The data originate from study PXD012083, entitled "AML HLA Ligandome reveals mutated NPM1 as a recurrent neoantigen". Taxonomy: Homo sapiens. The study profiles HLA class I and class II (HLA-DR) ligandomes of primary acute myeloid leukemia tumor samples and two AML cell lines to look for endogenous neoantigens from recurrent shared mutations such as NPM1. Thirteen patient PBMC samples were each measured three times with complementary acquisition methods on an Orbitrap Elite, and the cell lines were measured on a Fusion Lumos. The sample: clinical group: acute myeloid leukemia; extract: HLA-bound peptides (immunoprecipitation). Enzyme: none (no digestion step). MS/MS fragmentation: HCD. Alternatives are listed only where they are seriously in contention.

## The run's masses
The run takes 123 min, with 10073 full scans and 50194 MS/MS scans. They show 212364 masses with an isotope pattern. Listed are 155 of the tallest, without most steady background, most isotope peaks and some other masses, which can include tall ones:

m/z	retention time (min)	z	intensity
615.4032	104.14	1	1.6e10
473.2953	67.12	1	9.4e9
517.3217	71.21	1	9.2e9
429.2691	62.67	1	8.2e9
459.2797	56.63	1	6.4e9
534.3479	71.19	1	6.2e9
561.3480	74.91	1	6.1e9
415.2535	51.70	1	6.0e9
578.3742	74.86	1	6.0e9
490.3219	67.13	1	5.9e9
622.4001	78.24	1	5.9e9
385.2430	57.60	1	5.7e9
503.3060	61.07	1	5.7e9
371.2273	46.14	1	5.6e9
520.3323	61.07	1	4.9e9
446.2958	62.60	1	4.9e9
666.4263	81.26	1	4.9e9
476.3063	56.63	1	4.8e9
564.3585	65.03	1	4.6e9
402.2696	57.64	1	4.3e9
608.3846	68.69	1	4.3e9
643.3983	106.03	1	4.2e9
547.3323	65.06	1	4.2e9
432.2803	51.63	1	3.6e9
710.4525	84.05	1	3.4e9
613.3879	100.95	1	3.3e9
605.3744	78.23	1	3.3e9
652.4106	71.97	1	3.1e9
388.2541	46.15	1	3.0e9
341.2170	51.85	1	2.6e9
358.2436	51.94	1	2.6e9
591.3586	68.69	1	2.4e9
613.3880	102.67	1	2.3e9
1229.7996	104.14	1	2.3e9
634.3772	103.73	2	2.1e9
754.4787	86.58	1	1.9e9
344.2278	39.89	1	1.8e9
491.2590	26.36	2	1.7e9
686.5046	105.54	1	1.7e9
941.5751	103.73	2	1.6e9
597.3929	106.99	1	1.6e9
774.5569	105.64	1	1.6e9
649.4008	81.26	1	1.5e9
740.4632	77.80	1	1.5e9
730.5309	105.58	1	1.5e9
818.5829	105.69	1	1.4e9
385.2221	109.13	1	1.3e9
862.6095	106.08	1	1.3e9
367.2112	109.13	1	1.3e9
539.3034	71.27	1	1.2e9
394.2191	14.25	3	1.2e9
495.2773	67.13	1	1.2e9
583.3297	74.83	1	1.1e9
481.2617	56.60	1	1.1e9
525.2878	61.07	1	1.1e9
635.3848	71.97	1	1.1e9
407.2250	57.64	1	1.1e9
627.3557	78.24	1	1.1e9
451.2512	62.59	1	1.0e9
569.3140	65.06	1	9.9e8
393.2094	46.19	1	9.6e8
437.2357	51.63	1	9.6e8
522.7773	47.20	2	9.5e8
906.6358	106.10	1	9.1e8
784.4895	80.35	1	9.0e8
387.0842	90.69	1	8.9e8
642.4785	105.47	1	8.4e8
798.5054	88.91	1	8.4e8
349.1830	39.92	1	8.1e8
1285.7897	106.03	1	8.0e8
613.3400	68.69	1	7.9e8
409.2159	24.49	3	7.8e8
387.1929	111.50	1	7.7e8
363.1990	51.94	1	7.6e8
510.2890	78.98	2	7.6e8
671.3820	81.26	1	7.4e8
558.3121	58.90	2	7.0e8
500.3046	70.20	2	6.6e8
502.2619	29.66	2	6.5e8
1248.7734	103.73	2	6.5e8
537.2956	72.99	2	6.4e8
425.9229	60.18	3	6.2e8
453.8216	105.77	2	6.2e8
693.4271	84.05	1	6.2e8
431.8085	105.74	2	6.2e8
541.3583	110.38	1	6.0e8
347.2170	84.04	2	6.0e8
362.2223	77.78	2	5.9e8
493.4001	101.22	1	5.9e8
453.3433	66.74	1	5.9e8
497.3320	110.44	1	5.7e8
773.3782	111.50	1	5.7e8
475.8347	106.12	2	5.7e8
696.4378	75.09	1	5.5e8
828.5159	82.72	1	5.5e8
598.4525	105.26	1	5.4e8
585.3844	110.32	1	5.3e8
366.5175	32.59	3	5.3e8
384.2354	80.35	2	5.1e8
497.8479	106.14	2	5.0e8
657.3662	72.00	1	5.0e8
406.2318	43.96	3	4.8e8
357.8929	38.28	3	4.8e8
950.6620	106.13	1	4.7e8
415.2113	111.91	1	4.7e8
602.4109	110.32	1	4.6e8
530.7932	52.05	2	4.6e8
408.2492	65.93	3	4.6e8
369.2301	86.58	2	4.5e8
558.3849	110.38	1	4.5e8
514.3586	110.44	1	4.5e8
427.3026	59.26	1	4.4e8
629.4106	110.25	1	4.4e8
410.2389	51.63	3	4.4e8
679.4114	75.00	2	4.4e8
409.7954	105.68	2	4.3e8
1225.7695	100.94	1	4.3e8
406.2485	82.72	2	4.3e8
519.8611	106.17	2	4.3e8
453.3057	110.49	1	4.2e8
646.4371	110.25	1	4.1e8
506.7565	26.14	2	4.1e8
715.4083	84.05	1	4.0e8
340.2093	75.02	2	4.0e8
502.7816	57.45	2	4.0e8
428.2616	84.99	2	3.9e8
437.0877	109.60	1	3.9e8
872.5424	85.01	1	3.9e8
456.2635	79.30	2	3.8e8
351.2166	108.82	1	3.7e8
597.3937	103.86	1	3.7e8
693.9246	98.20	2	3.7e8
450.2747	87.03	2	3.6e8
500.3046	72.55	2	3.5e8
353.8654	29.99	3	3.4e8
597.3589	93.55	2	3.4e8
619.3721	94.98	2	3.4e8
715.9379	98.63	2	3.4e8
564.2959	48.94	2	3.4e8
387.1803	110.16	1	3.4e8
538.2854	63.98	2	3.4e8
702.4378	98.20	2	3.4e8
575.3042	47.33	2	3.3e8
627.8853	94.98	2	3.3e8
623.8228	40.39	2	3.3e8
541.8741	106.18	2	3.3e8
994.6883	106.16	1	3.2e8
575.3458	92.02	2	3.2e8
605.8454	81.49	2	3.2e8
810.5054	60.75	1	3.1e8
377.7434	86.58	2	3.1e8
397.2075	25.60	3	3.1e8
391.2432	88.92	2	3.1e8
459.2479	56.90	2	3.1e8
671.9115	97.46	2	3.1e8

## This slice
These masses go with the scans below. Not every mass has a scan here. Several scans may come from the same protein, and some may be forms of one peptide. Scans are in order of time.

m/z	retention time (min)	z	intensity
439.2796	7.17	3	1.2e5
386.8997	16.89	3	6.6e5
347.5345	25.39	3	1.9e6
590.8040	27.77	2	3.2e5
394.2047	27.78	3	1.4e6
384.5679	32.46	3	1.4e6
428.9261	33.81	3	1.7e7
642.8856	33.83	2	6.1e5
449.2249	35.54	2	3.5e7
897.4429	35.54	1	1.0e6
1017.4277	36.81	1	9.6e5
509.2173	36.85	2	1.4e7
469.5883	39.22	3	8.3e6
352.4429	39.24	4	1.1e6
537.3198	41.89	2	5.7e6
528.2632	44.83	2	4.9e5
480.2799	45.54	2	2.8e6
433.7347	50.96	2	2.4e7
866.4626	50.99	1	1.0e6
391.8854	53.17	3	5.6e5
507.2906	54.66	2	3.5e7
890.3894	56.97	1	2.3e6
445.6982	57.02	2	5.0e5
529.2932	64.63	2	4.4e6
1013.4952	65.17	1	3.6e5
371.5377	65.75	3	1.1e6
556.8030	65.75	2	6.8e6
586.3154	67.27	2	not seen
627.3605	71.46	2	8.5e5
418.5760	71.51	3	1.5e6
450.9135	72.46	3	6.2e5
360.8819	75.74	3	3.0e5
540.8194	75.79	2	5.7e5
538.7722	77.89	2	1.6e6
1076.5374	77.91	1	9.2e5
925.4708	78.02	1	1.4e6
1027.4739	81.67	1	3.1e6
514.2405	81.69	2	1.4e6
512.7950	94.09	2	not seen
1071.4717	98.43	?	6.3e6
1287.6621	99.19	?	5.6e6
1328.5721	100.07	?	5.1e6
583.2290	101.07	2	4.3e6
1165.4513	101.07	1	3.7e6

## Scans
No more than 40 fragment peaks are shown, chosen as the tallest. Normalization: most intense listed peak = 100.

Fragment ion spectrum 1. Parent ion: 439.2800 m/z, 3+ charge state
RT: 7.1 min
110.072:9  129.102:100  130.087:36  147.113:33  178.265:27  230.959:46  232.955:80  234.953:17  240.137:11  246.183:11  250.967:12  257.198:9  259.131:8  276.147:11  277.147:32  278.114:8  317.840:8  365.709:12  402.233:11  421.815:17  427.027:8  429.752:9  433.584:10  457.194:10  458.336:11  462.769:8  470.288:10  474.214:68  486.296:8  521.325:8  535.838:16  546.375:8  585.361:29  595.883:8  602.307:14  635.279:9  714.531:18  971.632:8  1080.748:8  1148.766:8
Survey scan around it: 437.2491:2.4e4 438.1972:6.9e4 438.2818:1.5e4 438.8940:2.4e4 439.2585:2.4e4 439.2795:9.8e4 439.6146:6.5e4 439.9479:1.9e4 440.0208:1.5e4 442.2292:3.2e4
Likeliest peptide: RAMDKKKVLVK
Estimated probability: 99%
Protein: 26S proteasome regulatory subunit 8 (PSMC5, P62195)
Fragment ions: y1-H2O (129.102) | b4 (474.214) | y1-NH3 (130.087) | y1 (147.113) | b10(2+) (585.361) | y6 (714.531) | y7(2+) (421.815) | b9(2+) (535.838) | b5 (602.307) | b6(2+) (365.709) | y2 (246.183) | y4 (458.336) | b8-H2O(2+) (470.288) | b4-NH3 (457.194) | b7(2+) (429.752)

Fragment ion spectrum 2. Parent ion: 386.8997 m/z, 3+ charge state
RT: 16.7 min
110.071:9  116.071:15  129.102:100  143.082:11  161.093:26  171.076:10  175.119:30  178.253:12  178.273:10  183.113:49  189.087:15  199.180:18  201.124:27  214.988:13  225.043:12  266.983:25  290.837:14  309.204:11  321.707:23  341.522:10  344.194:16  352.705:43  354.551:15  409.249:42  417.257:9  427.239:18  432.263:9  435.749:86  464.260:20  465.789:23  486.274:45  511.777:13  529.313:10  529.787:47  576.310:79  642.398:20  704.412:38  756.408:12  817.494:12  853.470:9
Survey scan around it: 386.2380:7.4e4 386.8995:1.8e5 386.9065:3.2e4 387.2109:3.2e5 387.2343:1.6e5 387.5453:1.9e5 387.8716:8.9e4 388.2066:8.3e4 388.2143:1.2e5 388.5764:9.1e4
Likeliest peptide: EVILKGSKER
Estimated probability: 99%
Protein: Kinesin-like protein KIF24 (KIF24, Q5T7B8)
Fragment ions: y5 (576.310) | y6(2+) (352.705) | y7(2+) (409.249) | y6 (704.412) | y1 (175.119) | a2 (201.124) | y8(2+) (465.789) | y6-NH3(2+) (344.194) | y7 (817.494) | y3 (432.263)

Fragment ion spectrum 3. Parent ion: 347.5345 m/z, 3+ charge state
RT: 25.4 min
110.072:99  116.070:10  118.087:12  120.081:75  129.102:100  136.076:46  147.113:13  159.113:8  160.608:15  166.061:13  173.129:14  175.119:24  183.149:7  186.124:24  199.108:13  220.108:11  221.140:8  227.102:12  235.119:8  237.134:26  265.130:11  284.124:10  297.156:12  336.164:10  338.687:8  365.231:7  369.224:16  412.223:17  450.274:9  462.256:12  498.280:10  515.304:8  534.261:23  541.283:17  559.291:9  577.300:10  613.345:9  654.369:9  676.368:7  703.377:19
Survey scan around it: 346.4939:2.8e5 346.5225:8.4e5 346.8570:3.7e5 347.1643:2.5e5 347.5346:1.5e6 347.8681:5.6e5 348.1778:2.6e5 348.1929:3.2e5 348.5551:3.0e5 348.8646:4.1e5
Likeliest peptide: KVHPEGKFV
Estimated probability: 90%
Protein: 26S proteasome regulatory subunit 8 (PSMC5, P62195)
Fragment ions: H immonium (110.072) | F immonium (120.081) | int. PEGK (412.223) | b8(2+) (462.256) | y1 (118.087) | int. PEG (284.124) | int. PEGKF (559.291) | y4 (450.274) | y6(2+) (338.687) | y6 (676.368) | b3 (365.231)

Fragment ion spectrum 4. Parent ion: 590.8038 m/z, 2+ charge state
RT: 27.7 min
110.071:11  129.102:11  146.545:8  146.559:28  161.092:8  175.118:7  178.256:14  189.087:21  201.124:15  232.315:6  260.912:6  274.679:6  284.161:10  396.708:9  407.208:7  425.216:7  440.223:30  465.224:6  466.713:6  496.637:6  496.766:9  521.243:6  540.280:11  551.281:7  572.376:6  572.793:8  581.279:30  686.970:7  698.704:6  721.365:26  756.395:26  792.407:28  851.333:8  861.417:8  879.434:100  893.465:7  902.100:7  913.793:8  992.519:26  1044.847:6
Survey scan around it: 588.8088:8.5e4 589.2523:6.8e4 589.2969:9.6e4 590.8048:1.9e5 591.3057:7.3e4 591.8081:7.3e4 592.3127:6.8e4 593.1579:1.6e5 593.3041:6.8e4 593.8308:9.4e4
Likeliest peptide: TSISAEGKTMR
Estimated probability: 99%
Protein: Nucleoporin NDC1 (NDC1, Q9BTX1)
Fragment ions: y8 (879.434) | y8(2+) (440.223) | y7 (792.407) | y6 (721.365) | y9 (992.519) | b8-H2O (756.395) | b2 (189.087) | int. SI (201.124) | y10(2+) (540.280) | b3-H2O (284.161) | y9(2+) (496.766) | y7(2+) (396.708) | a2 (161.092) | y8-H2O (861.417) | y3 (407.208) | y1 (175.118)

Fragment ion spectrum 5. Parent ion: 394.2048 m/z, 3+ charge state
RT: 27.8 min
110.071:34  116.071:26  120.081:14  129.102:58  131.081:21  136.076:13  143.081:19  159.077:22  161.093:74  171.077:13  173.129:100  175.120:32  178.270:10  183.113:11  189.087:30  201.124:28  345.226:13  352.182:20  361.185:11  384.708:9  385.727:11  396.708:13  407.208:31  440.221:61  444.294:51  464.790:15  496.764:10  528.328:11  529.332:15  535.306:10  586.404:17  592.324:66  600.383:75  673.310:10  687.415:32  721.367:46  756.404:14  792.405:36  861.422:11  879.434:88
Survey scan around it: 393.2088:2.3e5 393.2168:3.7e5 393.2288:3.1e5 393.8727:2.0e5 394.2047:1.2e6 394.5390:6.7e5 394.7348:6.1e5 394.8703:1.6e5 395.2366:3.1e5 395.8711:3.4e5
Same neutral mass as scan 4, at another charge and at about the same time. Recurring here: scan 4's y1, y3, y6, y7, y7(2+), y8, y8(2+) and y9(2+).
Likeliest peptide: TSISAEGKTMR
Estimated probability: 99%
Protein: Nucleoporin NDC1 (NDC1, Q9BTX1)
Fragment ions: int. SI-CO (173.129) | y8 (879.434) | a2 (161.093) | y5 (592.324) | y8(2+) (440.221) | y6 (721.367) | y7 (792.405) | y1 (175.120) | y3 (407.208) | b2 (189.087) | int. SI (201.124) | int. SA (159.077) | int. SA-CO (131.081) | y6-H2O(2+) (352.182) | y7(2+) (396.708) | b2-H2O (171.077) | int. SI-H2O (183.113) | y6(2+) (361.185) | y8-H2O (861.422) | y9(2+) (496.764) | y4 (535.306)

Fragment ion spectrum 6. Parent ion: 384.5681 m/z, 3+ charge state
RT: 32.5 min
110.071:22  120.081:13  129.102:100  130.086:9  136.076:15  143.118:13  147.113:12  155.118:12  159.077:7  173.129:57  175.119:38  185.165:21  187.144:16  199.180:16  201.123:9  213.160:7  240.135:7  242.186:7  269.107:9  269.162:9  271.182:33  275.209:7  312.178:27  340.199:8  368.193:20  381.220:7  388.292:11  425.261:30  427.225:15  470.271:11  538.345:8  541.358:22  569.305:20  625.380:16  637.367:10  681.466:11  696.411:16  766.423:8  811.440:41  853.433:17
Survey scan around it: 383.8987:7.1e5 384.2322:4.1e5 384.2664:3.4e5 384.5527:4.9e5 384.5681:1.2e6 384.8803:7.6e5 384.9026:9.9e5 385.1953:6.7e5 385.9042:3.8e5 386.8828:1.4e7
Likeliest peptide: IVKDASIIHR
Estimated probability: 99%
Protein: DENN domain-containing protein 3 (DENND3, A2RUS2)
Fragment ions: y7 (811.440) | y1 (175.119) | y3 (425.261) | y2 (312.178) | H immonium (110.071) | a2 (185.165) | y5 (625.380) | y6 (696.411) | y8(2+) (470.271) | y6-NH3(2+) (340.199) | y4 (538.345) | b2 (213.160)

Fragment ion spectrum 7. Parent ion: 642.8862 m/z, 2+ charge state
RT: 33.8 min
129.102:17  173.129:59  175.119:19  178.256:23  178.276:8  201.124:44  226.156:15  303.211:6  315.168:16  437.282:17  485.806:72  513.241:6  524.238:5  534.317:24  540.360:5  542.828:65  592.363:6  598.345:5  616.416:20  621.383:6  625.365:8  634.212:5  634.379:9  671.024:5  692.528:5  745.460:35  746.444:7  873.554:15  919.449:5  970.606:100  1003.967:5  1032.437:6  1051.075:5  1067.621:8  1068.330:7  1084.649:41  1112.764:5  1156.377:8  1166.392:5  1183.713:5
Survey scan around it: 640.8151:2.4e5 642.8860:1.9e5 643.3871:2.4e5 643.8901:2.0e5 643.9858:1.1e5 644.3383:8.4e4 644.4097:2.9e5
Likeliest peptide: TVNPKESILKR
Estimated probability: 99%
Protein: Retinoblastoma-associated protein (RB1, P06400)
Fragment ions: y8 (970.606) | y8(2+) (485.806) | y9(2+) (542.828) | a2 (173.129) | b2 (201.124) | y9 (1084.649) | y6 (745.460) | y9-NH3(2+) (534.317) | y5 (616.416) | y1 (175.119) | y7(2+) (437.282) | b3 (315.168) | y7 (873.554) | int. PK (226.156) | precursor-NH3(2+) (634.379) | y9-NH3 (1067.621) | y10(2+) (592.363) | y2 (303.211) | y10 (1183.713)

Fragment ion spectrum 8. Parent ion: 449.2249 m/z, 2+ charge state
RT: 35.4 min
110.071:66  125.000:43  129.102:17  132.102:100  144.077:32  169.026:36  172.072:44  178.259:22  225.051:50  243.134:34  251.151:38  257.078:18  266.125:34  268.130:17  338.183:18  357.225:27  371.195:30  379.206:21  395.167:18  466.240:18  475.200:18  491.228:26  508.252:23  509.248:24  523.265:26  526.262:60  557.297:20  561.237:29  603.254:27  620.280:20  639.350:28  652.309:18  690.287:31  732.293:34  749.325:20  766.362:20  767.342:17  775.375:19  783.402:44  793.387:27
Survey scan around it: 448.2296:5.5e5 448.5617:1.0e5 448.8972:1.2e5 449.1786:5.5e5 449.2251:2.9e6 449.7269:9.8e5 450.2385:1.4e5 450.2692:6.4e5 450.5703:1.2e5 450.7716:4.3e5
Likeliest peptide: NGSLHQEL
Estimated probability: 99%
Protein: DENN domain-containing protein 3 (DENND3, A2RUS2)
Fragment ions: y1 (132.102) | H immonium (110.071) | y4 (526.262) | b2 (172.072) | y7 (783.402) | int. LH (251.151) | y2-H2O (243.134) | int. HQ (266.125) | a2 (144.077) | y3-H2O (371.195) | y5 (639.350) | b5 (509.248) | y4-H2O (508.252) | b6-NH3 (620.280) | b7-NH3 (749.325) | int. SLH (338.183) | int. HQE (395.167) | int. SLHQ (466.240)

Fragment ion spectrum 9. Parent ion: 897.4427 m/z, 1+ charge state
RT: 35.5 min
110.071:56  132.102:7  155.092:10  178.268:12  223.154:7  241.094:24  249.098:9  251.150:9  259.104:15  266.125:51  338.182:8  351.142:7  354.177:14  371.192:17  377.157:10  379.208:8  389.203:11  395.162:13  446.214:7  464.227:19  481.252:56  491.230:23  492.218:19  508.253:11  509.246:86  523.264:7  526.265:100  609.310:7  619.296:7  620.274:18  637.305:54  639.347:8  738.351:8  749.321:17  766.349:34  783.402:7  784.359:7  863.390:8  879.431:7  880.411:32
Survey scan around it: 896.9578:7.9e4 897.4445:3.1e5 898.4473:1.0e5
Same neutral mass as scan 8, at another charge and at about the same time. The peaks in common include that scan's b5, y1, y4, y5 and y7.
Likeliest peptide: NGSLHQEL
Estimated probability: 99%
Protein: DENN domain-containing protein 3 (DENND3, A2RUS2)
Fragment ions: y4 (526.265) | b5 (509.246) | H immonium (110.071) | a5 (481.252) | b6 (637.305) | int. HQ (266.125) | b7 (766.349) | precursor-NH3 (880.411) | b5-H2O (491.230) | b5-NH3 (492.218) | b6-NH3 (620.274) | b7-NH3 (749.321) | y3-H2O (371.192) | b3 (259.104) | b4-H2O (354.177) | y4-H2O (508.253) | y3 (389.203) | int. LH (251.150) | a7 (738.351) | y5 (639.347) | int. LHQ (379.208) | int. SLH (338.182) | a6 (609.310) | y7 (783.402) | precursor-H2O (879.431) | b6-H2O (619.296) | int. LH-CO (223.154) | y1 (132.102)

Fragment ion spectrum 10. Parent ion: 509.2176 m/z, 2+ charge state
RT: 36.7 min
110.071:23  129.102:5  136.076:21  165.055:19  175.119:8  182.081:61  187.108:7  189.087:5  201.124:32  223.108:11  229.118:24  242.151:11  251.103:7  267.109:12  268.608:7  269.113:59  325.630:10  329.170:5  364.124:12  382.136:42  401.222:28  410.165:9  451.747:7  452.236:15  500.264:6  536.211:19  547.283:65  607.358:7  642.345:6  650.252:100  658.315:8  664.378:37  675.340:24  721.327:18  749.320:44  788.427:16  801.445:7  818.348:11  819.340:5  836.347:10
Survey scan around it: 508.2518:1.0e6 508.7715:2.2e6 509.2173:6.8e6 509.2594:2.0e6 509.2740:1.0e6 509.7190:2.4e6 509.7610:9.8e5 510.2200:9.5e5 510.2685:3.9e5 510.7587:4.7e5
Likeliest peptide: HEDPGNVSY
Estimated probability: 99%
Protein: 26S proteasome regulatory subunit 10B (PSMC6, P62333)
Fragment ions: b6 (650.252) | y1 (182.081) | y2 (269.113) | b7 (749.320) | b3 (382.136) | H immonium (110.071) | Y immonium (136.076) | b5 (536.211) | a7 (721.327) | b2 (267.109) | b3-H2O (364.124) | b8-H2O (818.348) | b6(2+) (325.630) | b8 (836.347) | b8-NH3(2+) (410.165) | b5(2+) (268.608) | y2-H2O (251.103) | int. VS (187.108)

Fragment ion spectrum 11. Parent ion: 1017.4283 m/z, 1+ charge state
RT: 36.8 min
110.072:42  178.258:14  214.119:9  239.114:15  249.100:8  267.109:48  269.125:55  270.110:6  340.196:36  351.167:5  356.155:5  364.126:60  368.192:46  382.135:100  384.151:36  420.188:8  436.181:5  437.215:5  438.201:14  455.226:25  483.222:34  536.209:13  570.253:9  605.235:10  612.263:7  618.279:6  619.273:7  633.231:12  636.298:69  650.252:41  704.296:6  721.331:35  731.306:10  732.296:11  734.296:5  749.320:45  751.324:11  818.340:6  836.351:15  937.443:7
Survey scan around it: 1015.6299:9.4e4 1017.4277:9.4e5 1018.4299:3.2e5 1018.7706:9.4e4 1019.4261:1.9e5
Same neutral mass as scan 10, at another charge and at about the same time. The peaks in common include scan 10's b2, b3, b5, b6, b7 and b8.
Likeliest peptide: HEDPGNVSY
Estimated probability: 99%
Protein: 26S proteasome regulatory subunit 10B (PSMC6, P62333)
Fragment ions: b3 (382.135) | y6 (636.298) | int. PGN (269.125) | b2 (267.109) | int. PGNV (368.192) | b7 (749.320) | H immonium (110.072) | b6 (650.252) | int. DPGN (384.151) | int. PGNVS (455.226) | b8 (836.351) | a2 (239.114) | b5 (536.209) | b6-NH3 (633.231) | y7 (751.324) | b7-NH3 (732.296) | b7-H2O (731.306) | int. NV (214.119) | y6-NH3 (619.273) | int. DPG (270.110) | b8-H2O (818.340) | y7-NH3 (734.296)

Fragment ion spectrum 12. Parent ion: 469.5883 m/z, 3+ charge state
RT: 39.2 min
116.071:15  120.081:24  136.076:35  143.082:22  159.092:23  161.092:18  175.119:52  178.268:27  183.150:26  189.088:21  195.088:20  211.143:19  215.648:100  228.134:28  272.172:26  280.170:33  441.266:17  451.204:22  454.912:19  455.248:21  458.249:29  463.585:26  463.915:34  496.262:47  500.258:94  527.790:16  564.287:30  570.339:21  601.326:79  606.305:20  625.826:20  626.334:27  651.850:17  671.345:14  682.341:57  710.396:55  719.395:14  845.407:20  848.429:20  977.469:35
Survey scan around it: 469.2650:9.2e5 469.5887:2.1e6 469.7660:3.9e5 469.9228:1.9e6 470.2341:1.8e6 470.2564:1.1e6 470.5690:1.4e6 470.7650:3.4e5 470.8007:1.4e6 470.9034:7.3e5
Likeliest peptide: STFRNIEEVRR
Estimated probability: 99%
Protein: DENN domain-containing protein 3 (DENND3, A2RUS2)
Fragment ions: y3(2+) (215.648) | y9-NH3(2+) (601.326) | y1 (175.119) | b8 (977.469) | precursor-NH3(3+) (463.915) | y4(2+) (280.170) | y7(2+) (458.249) | int. NI (228.134) | precursor-H2O(3+) (463.585) | F immonium (120.081) | b2 (189.088) | b7 (848.429) | b5 (606.305) | a2 (161.092) | y10-NH3(2+) (651.850) | y8-NH3(2+) (527.790) | b6 (719.395) | y5-NH3 (671.345)

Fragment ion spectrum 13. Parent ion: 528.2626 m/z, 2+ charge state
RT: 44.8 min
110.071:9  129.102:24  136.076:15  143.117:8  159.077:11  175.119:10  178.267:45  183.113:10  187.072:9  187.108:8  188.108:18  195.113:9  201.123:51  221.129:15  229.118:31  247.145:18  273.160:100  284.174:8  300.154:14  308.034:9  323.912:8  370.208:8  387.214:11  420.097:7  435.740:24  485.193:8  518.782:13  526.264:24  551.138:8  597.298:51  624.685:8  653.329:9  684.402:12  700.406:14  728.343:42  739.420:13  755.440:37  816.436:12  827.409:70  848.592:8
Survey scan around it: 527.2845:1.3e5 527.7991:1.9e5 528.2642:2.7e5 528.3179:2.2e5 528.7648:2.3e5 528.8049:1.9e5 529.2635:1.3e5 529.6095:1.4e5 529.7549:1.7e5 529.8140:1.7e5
Likeliest peptide: EVVMATYSR
Estimated probability: 99%
Protein: Retinoblastoma-associated protein (RB1, P06400)
Fragment ions: y7 (827.409) | a2 (201.123) | y5 (597.298) | y6 (728.343) | b2 (229.118) | y4 (526.264) | Y immonium (136.076) | y1 (175.119)

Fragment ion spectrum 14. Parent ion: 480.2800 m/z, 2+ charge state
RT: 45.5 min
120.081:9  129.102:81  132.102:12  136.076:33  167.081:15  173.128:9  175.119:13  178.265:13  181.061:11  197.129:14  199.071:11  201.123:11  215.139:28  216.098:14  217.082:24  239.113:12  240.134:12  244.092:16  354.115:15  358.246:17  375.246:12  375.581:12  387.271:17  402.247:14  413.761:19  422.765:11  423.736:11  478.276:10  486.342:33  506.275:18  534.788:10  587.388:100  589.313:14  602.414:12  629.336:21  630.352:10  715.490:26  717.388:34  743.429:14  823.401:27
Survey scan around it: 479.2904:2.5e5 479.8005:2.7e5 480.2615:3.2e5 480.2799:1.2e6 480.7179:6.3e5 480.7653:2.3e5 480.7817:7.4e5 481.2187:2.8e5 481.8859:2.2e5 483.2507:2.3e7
Likeliest peptide: DEKTVVRL
Estimated probability: 99%
Protein: Inhibitor of nuclear factor kappa-B kinase subunit beta (IKBKB, O14920)
Fragment ions: y5 (587.388) | y4 (486.342) | y6 (715.490) | a2 (217.082) | y7-H2O(2+) (413.761) | y6(2+) (358.246) | y3 (387.271) | y1 (132.102) | y7(2+) (422.765)

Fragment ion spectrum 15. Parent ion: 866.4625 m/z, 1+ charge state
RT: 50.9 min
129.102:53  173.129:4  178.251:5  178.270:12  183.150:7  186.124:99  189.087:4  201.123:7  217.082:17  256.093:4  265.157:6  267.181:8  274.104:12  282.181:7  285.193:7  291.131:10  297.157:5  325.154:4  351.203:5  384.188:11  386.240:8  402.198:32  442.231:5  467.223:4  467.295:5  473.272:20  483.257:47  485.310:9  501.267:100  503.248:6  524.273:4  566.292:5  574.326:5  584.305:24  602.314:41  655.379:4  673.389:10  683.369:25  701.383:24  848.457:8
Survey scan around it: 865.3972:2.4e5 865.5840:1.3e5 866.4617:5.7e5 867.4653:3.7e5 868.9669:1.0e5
Likeliest peptide: SEGKVTVF
Estimated probability: 99%
Protein: DENN domain-containing protein 3 (DENND3, A2RUS2)
Fragment ions: b5 (501.267) | int. GK (186.124) | b5-H2O (483.257) | b6 (602.314) | b4 (402.198) | b7-H2O (683.369) | b7 (701.383) | b6-H2O (584.305) | a5 (473.272) | b2 (217.082) | b3 (274.104) | b4-H2O (384.188) | a7 (673.389) | precursor-H2O (848.457) | int. GKVT (386.240) | int. VT (201.123) | int. GKV (285.193) | y2 (265.157) | int. VT-CO (173.129) | a2 (189.087)

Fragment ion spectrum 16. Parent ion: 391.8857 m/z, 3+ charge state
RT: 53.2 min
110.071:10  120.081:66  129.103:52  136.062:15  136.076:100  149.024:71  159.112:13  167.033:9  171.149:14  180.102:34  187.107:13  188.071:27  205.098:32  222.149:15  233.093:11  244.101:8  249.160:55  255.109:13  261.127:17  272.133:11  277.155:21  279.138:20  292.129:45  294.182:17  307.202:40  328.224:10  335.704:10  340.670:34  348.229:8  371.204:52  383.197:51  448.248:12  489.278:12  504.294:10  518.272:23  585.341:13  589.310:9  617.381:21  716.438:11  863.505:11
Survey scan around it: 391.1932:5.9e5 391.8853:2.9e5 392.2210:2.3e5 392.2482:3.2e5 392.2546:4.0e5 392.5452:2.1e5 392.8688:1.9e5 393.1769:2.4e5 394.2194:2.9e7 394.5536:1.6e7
Likeliest peptide: RVDFAYKFK
Estimated probability: 85%
Protein: Polyhomeotic-like protein 2 (PHC2, Q8IXK0)
Fragment ions: Y immonium (136.076) | b2-NH3(2+) (120.081) | y1-H2O (129.103) | b3 (371.204) | b4 (518.272) | y2-NH3 (277.155) | y2 (294.182) | y4 (585.341) | b5 (589.310)

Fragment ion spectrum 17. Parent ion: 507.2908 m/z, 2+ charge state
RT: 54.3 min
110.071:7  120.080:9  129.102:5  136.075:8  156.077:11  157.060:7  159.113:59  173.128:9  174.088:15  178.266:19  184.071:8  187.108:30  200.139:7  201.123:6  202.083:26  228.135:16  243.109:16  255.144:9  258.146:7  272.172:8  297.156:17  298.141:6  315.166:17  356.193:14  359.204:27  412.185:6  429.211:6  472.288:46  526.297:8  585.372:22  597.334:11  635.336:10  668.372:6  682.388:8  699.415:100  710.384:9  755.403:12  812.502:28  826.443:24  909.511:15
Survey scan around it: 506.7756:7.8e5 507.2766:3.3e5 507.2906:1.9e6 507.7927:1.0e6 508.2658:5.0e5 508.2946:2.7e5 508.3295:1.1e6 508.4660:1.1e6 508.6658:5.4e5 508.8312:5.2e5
Likeliest peptide: NSINIISPR
Estimated probability: 99%
Protein: CD180 antigen (CD180, Q99467)
Fragment ions: y6 (699.415) | y4 (472.288) | y7 (812.502) | y3 (359.204) | b2 (202.083) | y5 (585.372) | b3-H2O (297.156) | b3 (315.166) | y4-NH3(2+) (228.135) | a2 (174.088) | int. SI-CO (173.128) | y2-NH3 (255.144) | b2-H2O (184.071) | y2 (272.172) | y6-NH3 (682.388) | b4-NH3 (412.185) | b4 (429.211) | b3-NH3 (298.141) | int. SI (201.123)
Probable second peptide in the scan: SVASAAAVLSH, charge 2, m/z 506.78; its peaks: y1 (156.077) | b2 (187.108) | y2 (243.109) | b3 (258.146) | y3 (356.193) | y5 (526.297) | y6 (597.334) | y7 (668.372) | y8 (755.403) | y9 (826.443)

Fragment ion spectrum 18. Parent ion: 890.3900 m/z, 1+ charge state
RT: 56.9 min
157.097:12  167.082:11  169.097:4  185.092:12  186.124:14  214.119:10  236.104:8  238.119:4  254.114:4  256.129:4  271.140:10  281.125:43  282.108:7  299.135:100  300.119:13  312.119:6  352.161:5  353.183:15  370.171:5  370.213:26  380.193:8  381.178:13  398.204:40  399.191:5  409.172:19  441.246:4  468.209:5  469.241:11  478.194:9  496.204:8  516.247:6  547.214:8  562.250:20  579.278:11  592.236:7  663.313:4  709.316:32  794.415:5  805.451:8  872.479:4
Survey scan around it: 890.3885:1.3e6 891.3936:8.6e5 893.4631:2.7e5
Likeliest peptide: (-17.03)-QEAPSNVY
Estimated probability: 99%
Protein: DENN domain-containing protein 3 (DENND3, A2RUS2)
Fragment ions: int. PSN (299.135) | int. PSN-H2O (281.125) | int. PSNV (398.204) | b7 (709.316) | y5-NH3 (562.250) | b4 (409.172) | a4 (381.178) | y5 (579.278) | b5-H2O (478.194) | b5 (496.204) | b6-H2O (592.236) | b3 (312.119) | int. APSN (370.171) | a5 (468.209) | int. APS (256.129) | int. APS-H2O (238.119)

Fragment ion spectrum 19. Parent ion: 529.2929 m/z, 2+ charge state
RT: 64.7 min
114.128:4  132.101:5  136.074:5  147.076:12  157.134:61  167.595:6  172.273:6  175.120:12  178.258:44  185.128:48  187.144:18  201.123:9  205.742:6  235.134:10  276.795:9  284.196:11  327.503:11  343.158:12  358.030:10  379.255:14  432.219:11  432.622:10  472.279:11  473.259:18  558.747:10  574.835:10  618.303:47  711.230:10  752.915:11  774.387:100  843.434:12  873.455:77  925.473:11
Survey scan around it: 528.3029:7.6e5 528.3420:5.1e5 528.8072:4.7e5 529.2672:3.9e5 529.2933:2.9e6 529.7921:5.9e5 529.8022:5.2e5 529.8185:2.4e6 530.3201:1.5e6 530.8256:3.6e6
Likeliest peptide: AIVGVWQER
Estimated probability: 90%
Protein: Sarcoplasmic/endoplasmic reticulum calcium ATPase 2 (ATP2A2, P16615) (or a close relative)
Fragment ions: y6 (774.387) | y7 (873.455) | a2 (157.134) | b2 (185.128) | y4 (618.303) | y1 (175.120) | y3 (432.219) | b3 (284.196)

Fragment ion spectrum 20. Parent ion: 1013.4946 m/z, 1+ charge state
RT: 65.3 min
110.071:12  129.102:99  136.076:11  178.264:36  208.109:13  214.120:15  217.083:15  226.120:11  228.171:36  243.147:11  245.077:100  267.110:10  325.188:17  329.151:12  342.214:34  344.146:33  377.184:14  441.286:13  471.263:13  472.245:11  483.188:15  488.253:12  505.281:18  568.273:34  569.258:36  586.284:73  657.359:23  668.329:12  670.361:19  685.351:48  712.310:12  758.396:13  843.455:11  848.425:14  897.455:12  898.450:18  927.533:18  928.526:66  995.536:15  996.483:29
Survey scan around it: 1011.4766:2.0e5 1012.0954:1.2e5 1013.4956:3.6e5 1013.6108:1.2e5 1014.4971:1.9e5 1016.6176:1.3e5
Likeliest peptide: DEVKNVYF
Estimated probability: 99%
Protein: Retinoblastoma-associated protein (RB1, P06400)
Fragment ions: b2 (245.077) | b5 (586.284) | b6 (685.351) | b5-NH3 (569.258) | int. VK (228.171) | b5-H2O (568.273) | int. VKN (342.214) | b3 (344.146) | precursor-NH3 (996.483) | a6 (657.359) | y5 (670.361) | int. KNVY (505.281) | y7 (898.450) | a2 (217.083) | int. NV (214.120) | b7 (848.425) | int. NVY (377.184) | int. VKNV (441.286) | b6-NH3 (668.329) | y2 (329.151) | int. KN (243.147) | Y immonium (136.076) | b4 (472.245)

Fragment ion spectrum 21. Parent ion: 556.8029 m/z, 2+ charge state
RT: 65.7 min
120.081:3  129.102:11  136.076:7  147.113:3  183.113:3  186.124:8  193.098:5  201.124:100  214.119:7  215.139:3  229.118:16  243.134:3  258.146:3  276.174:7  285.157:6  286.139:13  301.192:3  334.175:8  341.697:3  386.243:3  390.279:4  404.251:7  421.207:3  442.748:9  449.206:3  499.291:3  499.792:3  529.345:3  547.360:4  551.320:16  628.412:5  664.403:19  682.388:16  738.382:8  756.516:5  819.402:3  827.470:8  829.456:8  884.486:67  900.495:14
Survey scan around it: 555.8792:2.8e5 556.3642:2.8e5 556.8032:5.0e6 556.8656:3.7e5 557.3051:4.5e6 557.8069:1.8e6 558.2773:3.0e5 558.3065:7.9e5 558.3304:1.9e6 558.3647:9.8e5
Likeliest peptide: DIGYIFKEK
Estimated probability: 99%
Protein: Retinoblastoma-associated protein (RB1, P06400)
Fragment ions: a2 (201.124) | y7 (884.486) | y5 (664.403) | b2 (229.118) | y4 (551.320) | b3 (286.139) | y1-H2O (129.102) | y7(2+) (442.748) | y6 (827.470) | int. IGY (334.175) | y3 (404.251) | Y immonium (136.076) | y8(2+) iso1 (499.792) | y8(2+) (499.291) | b4 (449.206) | y3-H2O (386.243) | a3 (258.146) | a4 (421.207) | y1 (147.113) | F immonium (120.081)

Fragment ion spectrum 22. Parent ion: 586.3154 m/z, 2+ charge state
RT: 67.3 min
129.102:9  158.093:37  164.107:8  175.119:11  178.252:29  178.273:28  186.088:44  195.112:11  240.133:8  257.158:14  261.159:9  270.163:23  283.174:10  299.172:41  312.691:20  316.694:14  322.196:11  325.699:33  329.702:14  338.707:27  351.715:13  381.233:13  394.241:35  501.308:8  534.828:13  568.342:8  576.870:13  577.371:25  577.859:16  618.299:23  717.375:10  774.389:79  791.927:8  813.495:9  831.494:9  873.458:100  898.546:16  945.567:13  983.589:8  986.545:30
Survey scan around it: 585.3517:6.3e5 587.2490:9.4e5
Compared with scan 19, the neutral mass is about 114.04 Da heavier. Recurring here: scan 19's y1, y4, y6 and y7. Shifted by that mass: scan 19's b2 to 299.172 (b3 here).
Likeliest peptide: NAIVGVWQER
Estimated probability: 99%
Protein: Sarcoplasmic/endoplasmic reticulum calcium ATPase 2 (ATP2A2, P16615) (or a close relative)
Fragment ions: y7 (873.458) | y6 (774.389) | b2 (186.088) | b3 (299.172) | a2 (158.093) | y8 (986.545) | y4 (618.299) | y1 (175.119) | y5 (717.375)

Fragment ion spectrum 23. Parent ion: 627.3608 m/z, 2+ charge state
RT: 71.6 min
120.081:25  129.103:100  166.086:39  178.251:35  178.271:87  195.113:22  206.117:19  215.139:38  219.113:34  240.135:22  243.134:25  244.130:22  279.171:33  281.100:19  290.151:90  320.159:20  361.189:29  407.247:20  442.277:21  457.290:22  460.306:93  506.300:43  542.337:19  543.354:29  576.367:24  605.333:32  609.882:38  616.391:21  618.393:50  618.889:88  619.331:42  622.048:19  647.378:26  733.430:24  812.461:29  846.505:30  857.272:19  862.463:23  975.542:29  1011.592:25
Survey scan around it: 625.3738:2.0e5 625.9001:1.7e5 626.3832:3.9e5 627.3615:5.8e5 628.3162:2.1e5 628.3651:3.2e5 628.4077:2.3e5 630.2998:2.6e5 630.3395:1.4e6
Likeliest peptide: IEKAYEKILF
Estimated probability: 99%
Protein: 26S proteasome non-ATPase regulatory subunit 8 (PSMD8, P48556)
Fragment ions: y8(2+) (506.300) | y1 (166.086) | a2 (215.139) | y2 (279.171) | b5 (605.333) | b8 (975.542) | y6 (812.461) | F immonium (120.081) | y8 (1011.592) | b2 (243.134) | b7 (862.463)

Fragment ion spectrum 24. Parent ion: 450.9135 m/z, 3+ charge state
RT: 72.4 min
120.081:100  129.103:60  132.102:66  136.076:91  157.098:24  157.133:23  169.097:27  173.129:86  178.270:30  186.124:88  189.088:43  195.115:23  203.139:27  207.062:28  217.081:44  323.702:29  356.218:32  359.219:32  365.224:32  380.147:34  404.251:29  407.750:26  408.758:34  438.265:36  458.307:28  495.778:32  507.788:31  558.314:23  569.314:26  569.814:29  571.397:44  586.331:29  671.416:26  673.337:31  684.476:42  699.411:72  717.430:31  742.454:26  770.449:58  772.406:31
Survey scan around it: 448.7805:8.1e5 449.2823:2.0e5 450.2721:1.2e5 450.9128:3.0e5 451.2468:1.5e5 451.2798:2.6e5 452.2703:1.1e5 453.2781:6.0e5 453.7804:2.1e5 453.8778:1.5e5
Likeliest peptide: NVFDTELKGLSK
Estimated probability: 90%
Protein: Sarcoplasmic/endoplasmic reticulum calcium ATPase 2 (ATP2A2, P16615)
Fragment ions: F immonium (120.081) | a2 (186.124) | y1-H2O (129.103) | y8(2+) (438.265) | y9(2+) (495.778) | y4 (404.251) | y10(2+) iso1 (569.814) | y10(2+) (569.314)

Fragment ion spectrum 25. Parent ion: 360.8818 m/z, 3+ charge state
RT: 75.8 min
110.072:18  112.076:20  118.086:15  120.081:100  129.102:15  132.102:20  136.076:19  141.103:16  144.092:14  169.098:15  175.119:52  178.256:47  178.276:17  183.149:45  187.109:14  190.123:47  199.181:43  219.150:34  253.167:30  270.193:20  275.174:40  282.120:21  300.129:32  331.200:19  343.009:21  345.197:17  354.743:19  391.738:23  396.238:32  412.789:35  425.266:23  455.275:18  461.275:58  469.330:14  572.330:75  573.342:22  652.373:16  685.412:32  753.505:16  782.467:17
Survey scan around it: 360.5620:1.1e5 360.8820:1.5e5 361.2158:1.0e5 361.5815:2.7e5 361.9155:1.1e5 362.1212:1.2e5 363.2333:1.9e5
Likeliest peptide: LRFAFRASL
Estimated probability: 90%
Protein: Nucleoporin NDC1 (NDC1, Q9BTX1)
Fragment ions: F immonium (120.081) | b6(2+) (396.238) | b2-NH3 (253.167) | b2 (270.193) | y1 (132.102)

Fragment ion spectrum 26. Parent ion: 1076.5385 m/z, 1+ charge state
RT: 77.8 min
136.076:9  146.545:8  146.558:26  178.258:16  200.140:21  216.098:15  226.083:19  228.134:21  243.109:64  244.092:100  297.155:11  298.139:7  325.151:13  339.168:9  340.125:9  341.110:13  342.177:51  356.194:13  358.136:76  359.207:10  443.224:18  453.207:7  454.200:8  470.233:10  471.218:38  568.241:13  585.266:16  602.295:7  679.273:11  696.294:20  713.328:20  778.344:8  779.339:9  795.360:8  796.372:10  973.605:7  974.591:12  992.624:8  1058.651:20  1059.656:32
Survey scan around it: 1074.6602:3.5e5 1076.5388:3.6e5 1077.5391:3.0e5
Likeliest peptide: NENINQVVF
Estimated probability: 99%
Protein: Pantothenate kinase 2, mitochondrial (PANK2, Q9BZ23)
Fragment ions: b2 (244.092) | b3 (358.136) | int. NQ (243.109) | int. NIN (342.177) | b4 (471.218) | int. NI (228.134) | int. NI-CO (200.140) | b6-NH3 (696.294) | b6 (713.328) | a4 (443.224) | b5 (585.266) | a2 (216.098) | b5-NH3 (568.241) | int. INQ (356.194) | int. NINQ (470.233) | b7-NH3 (795.360) | b4-NH3 (454.200) | b4-H2O (453.207)

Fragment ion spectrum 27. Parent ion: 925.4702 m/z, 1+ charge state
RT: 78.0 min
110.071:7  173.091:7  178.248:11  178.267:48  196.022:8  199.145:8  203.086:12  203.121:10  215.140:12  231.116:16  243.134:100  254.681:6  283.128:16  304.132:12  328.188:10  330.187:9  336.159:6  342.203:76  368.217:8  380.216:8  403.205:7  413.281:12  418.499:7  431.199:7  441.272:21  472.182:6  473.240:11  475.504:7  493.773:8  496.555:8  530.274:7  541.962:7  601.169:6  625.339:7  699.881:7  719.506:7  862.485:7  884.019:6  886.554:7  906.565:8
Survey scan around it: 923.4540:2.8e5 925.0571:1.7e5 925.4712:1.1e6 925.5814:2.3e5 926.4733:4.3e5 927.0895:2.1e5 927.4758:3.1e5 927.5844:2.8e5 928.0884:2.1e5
Likeliest peptide: LEVVMATY
Estimated probability: 85%
Protein: Retinoblastoma-associated protein (RB1, P06400)
Fragment ions: b2 (243.134) | b3 (342.203) | b4 (441.272) | y2 (283.128) | int. VM (231.116) | int. MAT (304.132) | int. MA (203.086) | a2 (215.140) | int. EVV (328.188) | int. VM-CO (203.121) | int. VVM (330.187) | int. VV (199.145) | b6-H2O (625.339) | int. AT (173.091)

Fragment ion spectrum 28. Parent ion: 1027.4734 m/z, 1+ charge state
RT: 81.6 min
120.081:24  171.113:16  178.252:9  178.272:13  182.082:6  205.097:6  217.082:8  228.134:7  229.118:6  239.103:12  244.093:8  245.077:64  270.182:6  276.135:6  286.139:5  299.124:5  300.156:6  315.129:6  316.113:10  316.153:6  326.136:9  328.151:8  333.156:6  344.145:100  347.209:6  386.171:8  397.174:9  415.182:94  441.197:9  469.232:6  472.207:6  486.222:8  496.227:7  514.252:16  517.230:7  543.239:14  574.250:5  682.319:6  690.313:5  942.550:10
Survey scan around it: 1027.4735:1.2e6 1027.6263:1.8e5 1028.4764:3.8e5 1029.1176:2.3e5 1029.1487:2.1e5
Likeliest peptide: DEVAVAGFGY
Estimated probability: 99%
Protein: CMP-N-acetylneuraminate-beta-1,4-galactoside alpha-2,3-sialyltransferase (ST3GAL3, Q11203)
Fragment ions: b3 (344.145) | b4 (415.182) | b2 (245.077) | F immonium (120.081) | int. VA (171.113) | b5 (514.252) | y2 (239.103) | y3 (386.171) | a2 (217.082) | int. VAG (228.134) | int. EVA (300.156) | int. EV (229.118) | y1 (182.082) | int. AGF (276.135) | int. GF (205.097) | a3 (316.153) | int. VAV (270.182) | int. AGFG (333.156)

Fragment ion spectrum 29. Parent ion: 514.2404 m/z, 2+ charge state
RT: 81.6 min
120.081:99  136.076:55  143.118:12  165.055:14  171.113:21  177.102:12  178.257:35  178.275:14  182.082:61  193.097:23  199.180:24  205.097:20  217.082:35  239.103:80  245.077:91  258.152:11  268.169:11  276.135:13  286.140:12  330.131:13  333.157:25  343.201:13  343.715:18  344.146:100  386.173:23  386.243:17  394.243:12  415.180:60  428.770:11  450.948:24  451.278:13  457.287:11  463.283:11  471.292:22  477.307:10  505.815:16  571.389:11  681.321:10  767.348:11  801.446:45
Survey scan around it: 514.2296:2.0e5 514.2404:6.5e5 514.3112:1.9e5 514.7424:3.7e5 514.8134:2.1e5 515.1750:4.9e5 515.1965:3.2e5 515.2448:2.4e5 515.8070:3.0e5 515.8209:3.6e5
The same neutral mass as scan 28, in a different charge state and at about the same time. Shared peaks include scan 28's b2, b3, b4, y1, y2 and y3.
Likeliest peptide: DEVAVAGFGY
Estimated probability: 99%
Protein: CMP-N-acetylneuraminate-beta-1,4-galactoside alpha-2,3-sialyltransferase (ST3GAL3, Q11203)
Fragment ions: b3 (344.146) | F immonium (120.081) | b2 (245.077) | y2 (239.103) | y1 (182.082) | b4 (415.180) | Y immonium (136.076) | a2 (217.082) | int. AGFG (333.157) | y3 (386.173) | int. VA (171.113) | int. GF (205.097) | int. AGF (276.135) | int. VA-CO (143.118) | int. GF-CO (177.102)

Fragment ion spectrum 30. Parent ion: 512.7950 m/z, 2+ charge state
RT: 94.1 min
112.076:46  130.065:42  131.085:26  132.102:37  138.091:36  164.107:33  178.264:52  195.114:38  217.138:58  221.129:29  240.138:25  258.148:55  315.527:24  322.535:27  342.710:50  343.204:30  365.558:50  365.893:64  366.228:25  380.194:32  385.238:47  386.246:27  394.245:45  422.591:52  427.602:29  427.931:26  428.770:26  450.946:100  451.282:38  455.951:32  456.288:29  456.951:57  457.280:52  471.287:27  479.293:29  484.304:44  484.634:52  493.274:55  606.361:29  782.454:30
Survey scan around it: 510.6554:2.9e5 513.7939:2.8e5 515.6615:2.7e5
Likeliest peptide: LEHIIWTL
Estimated probability: 90%
Protein: Retinoblastoma-associated protein (RB1, P06400)
Fragment ions: b4 (493.274) | y1 (132.102) | b3 (380.194) | y6 (782.454) | b5 (606.361)

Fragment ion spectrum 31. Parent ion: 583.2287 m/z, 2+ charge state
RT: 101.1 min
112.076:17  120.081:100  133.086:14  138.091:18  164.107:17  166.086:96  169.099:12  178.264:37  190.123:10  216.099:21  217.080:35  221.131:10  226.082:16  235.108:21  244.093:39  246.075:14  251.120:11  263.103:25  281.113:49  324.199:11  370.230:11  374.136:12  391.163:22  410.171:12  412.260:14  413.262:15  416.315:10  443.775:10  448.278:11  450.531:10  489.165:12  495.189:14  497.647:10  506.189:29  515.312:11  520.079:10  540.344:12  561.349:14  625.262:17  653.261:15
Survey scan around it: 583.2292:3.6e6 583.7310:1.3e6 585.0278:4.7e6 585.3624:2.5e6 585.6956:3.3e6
Likeliest peptide: NEFDFMTDF
Estimated probability: 99%
Protein: Cbp/p300-interacting transactivator 2 (CITED2, Q99967)
Fragment ions: F immonium (120.081) | y1 (166.086) | y2 (281.113) | b2 (244.093) | int. TD (217.080) | b4 (506.189) | y2-H2O (263.103) | b3 (391.163) | a2 (216.099) | a5 (625.262) | b2-H2O (226.082) | b5 (653.261) | y4-H2O (495.189) | int. FDF (410.171) | b3-NH3 (374.136) | b4-NH3 (489.165)

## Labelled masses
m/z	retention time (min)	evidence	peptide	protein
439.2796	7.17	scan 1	RAMDKKKVLVK	PSMC5
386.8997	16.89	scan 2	EVILKGSKER	KIF24
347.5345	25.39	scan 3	KVHPEGKFV	PSMC5
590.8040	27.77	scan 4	TSISAEGKTMR	NDC1
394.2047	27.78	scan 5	TSISAEGKTMR	NDC1
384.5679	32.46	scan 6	IVKDASIIHR	DENND3
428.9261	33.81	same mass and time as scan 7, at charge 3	TVNPKESILKR	RB1
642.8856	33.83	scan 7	TVNPKESILKR	RB1
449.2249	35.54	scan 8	NGSLHQEL	DENND3
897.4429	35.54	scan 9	NGSLHQEL	DENND3
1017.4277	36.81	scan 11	HEDPGNVSY	PSMC6
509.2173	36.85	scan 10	HEDPGNVSY	PSMC6
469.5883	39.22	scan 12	STFRNIEEVRR	DENND3
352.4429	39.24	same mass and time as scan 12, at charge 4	STFRNIEEVRR	DENND3
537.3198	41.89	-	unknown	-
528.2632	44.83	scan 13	EVVMATYSR	RB1
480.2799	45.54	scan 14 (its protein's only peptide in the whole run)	DEKTVVRL	IKBKB (rests on one peptide)
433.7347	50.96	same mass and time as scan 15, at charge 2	SEGKVTVF	DENND3
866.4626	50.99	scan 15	SEGKVTVF	DENND3
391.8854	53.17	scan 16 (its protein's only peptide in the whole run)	RVDFAYKFK	PHC2 (rests on one peptide)
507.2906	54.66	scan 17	NSINIISPR	CD180
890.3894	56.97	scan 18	(-17.03)-QEAPSNVY	DENND3
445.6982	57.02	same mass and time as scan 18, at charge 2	(-17.03)-QEAPSNVY	DENND3
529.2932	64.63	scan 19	AIVGVWQER	ATP2A2 (or a close relative)
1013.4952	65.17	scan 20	DEVKNVYF	RB1
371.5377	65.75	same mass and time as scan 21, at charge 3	DIGYIFKEK	RB1
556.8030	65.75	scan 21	DIGYIFKEK	RB1
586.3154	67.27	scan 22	NAIVGVWQER	ATP2A2 (or a close relative)
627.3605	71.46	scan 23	IEKAYEKILF	PSMD8
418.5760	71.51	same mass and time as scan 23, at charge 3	IEKAYEKILF	PSMD8
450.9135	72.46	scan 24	NVFDTELKGLSK	ATP2A2
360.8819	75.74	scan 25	LRFAFRASL	NDC1
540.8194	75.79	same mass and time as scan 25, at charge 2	LRFAFRASL	NDC1
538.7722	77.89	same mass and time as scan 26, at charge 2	NENINQVVF	PANK2
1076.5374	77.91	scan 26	NENINQVVF	PANK2
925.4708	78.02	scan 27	LEVVMATY	RB1
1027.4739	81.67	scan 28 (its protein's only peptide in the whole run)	DEVAVAGFGY	ST3GAL3 (rests on one peptide)
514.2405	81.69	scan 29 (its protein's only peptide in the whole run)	DEVAVAGFGY	ST3GAL3 (rests on one peptide)
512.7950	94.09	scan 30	LEHIIWTL	RB1
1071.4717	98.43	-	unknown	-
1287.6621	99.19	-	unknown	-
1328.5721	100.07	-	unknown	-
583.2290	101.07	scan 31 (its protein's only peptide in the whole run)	NEFDFMTDF	CITED2 (rests on one peptide)
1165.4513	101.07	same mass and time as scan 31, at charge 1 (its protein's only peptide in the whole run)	NEFDFMTDF	CITED2 (rests on one peptide)

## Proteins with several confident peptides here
- Scans 1 and 3: 2 peptides of 26S proteasome regulatory subunit 8 (PSMC5, P62195). These scans cover residues 78-96 of its 406 residues.
- Scans 4, 5 and 25: 2 peptides of Nucleoporin NDC1 (NDC1, Q9BTX1). These scans cover residues 503-513 and 630-638 of its 674 residues.
- Scans 6, 8, 9, 12, 15 and 18: 5 peptides of DENN domain-containing protein 3 (DENND3, A2RUS2). These scans cover residues 662-671, 759-769, 922-929, 998-1005 and 1058-1065 of its 1198 residues.
- Scans 7, 13, 20, 21, 27 and 30: 6 peptides of Retinoblastoma-associated protein (RB1, P06400). These scans cover residues 286-293, 408-418, 421-429, 491-500 and 676-683 of its 928 residues.
- Scans 19, 22 and 24: 3 peptides of Sarcoplasmic/endoplasmic reticulum calcium ATPase 2 (ATP2A2, P16615). These scans cover residues 101-110 and 453-464 of its 1042 residues. 2 of the peptides could also come from a close relative.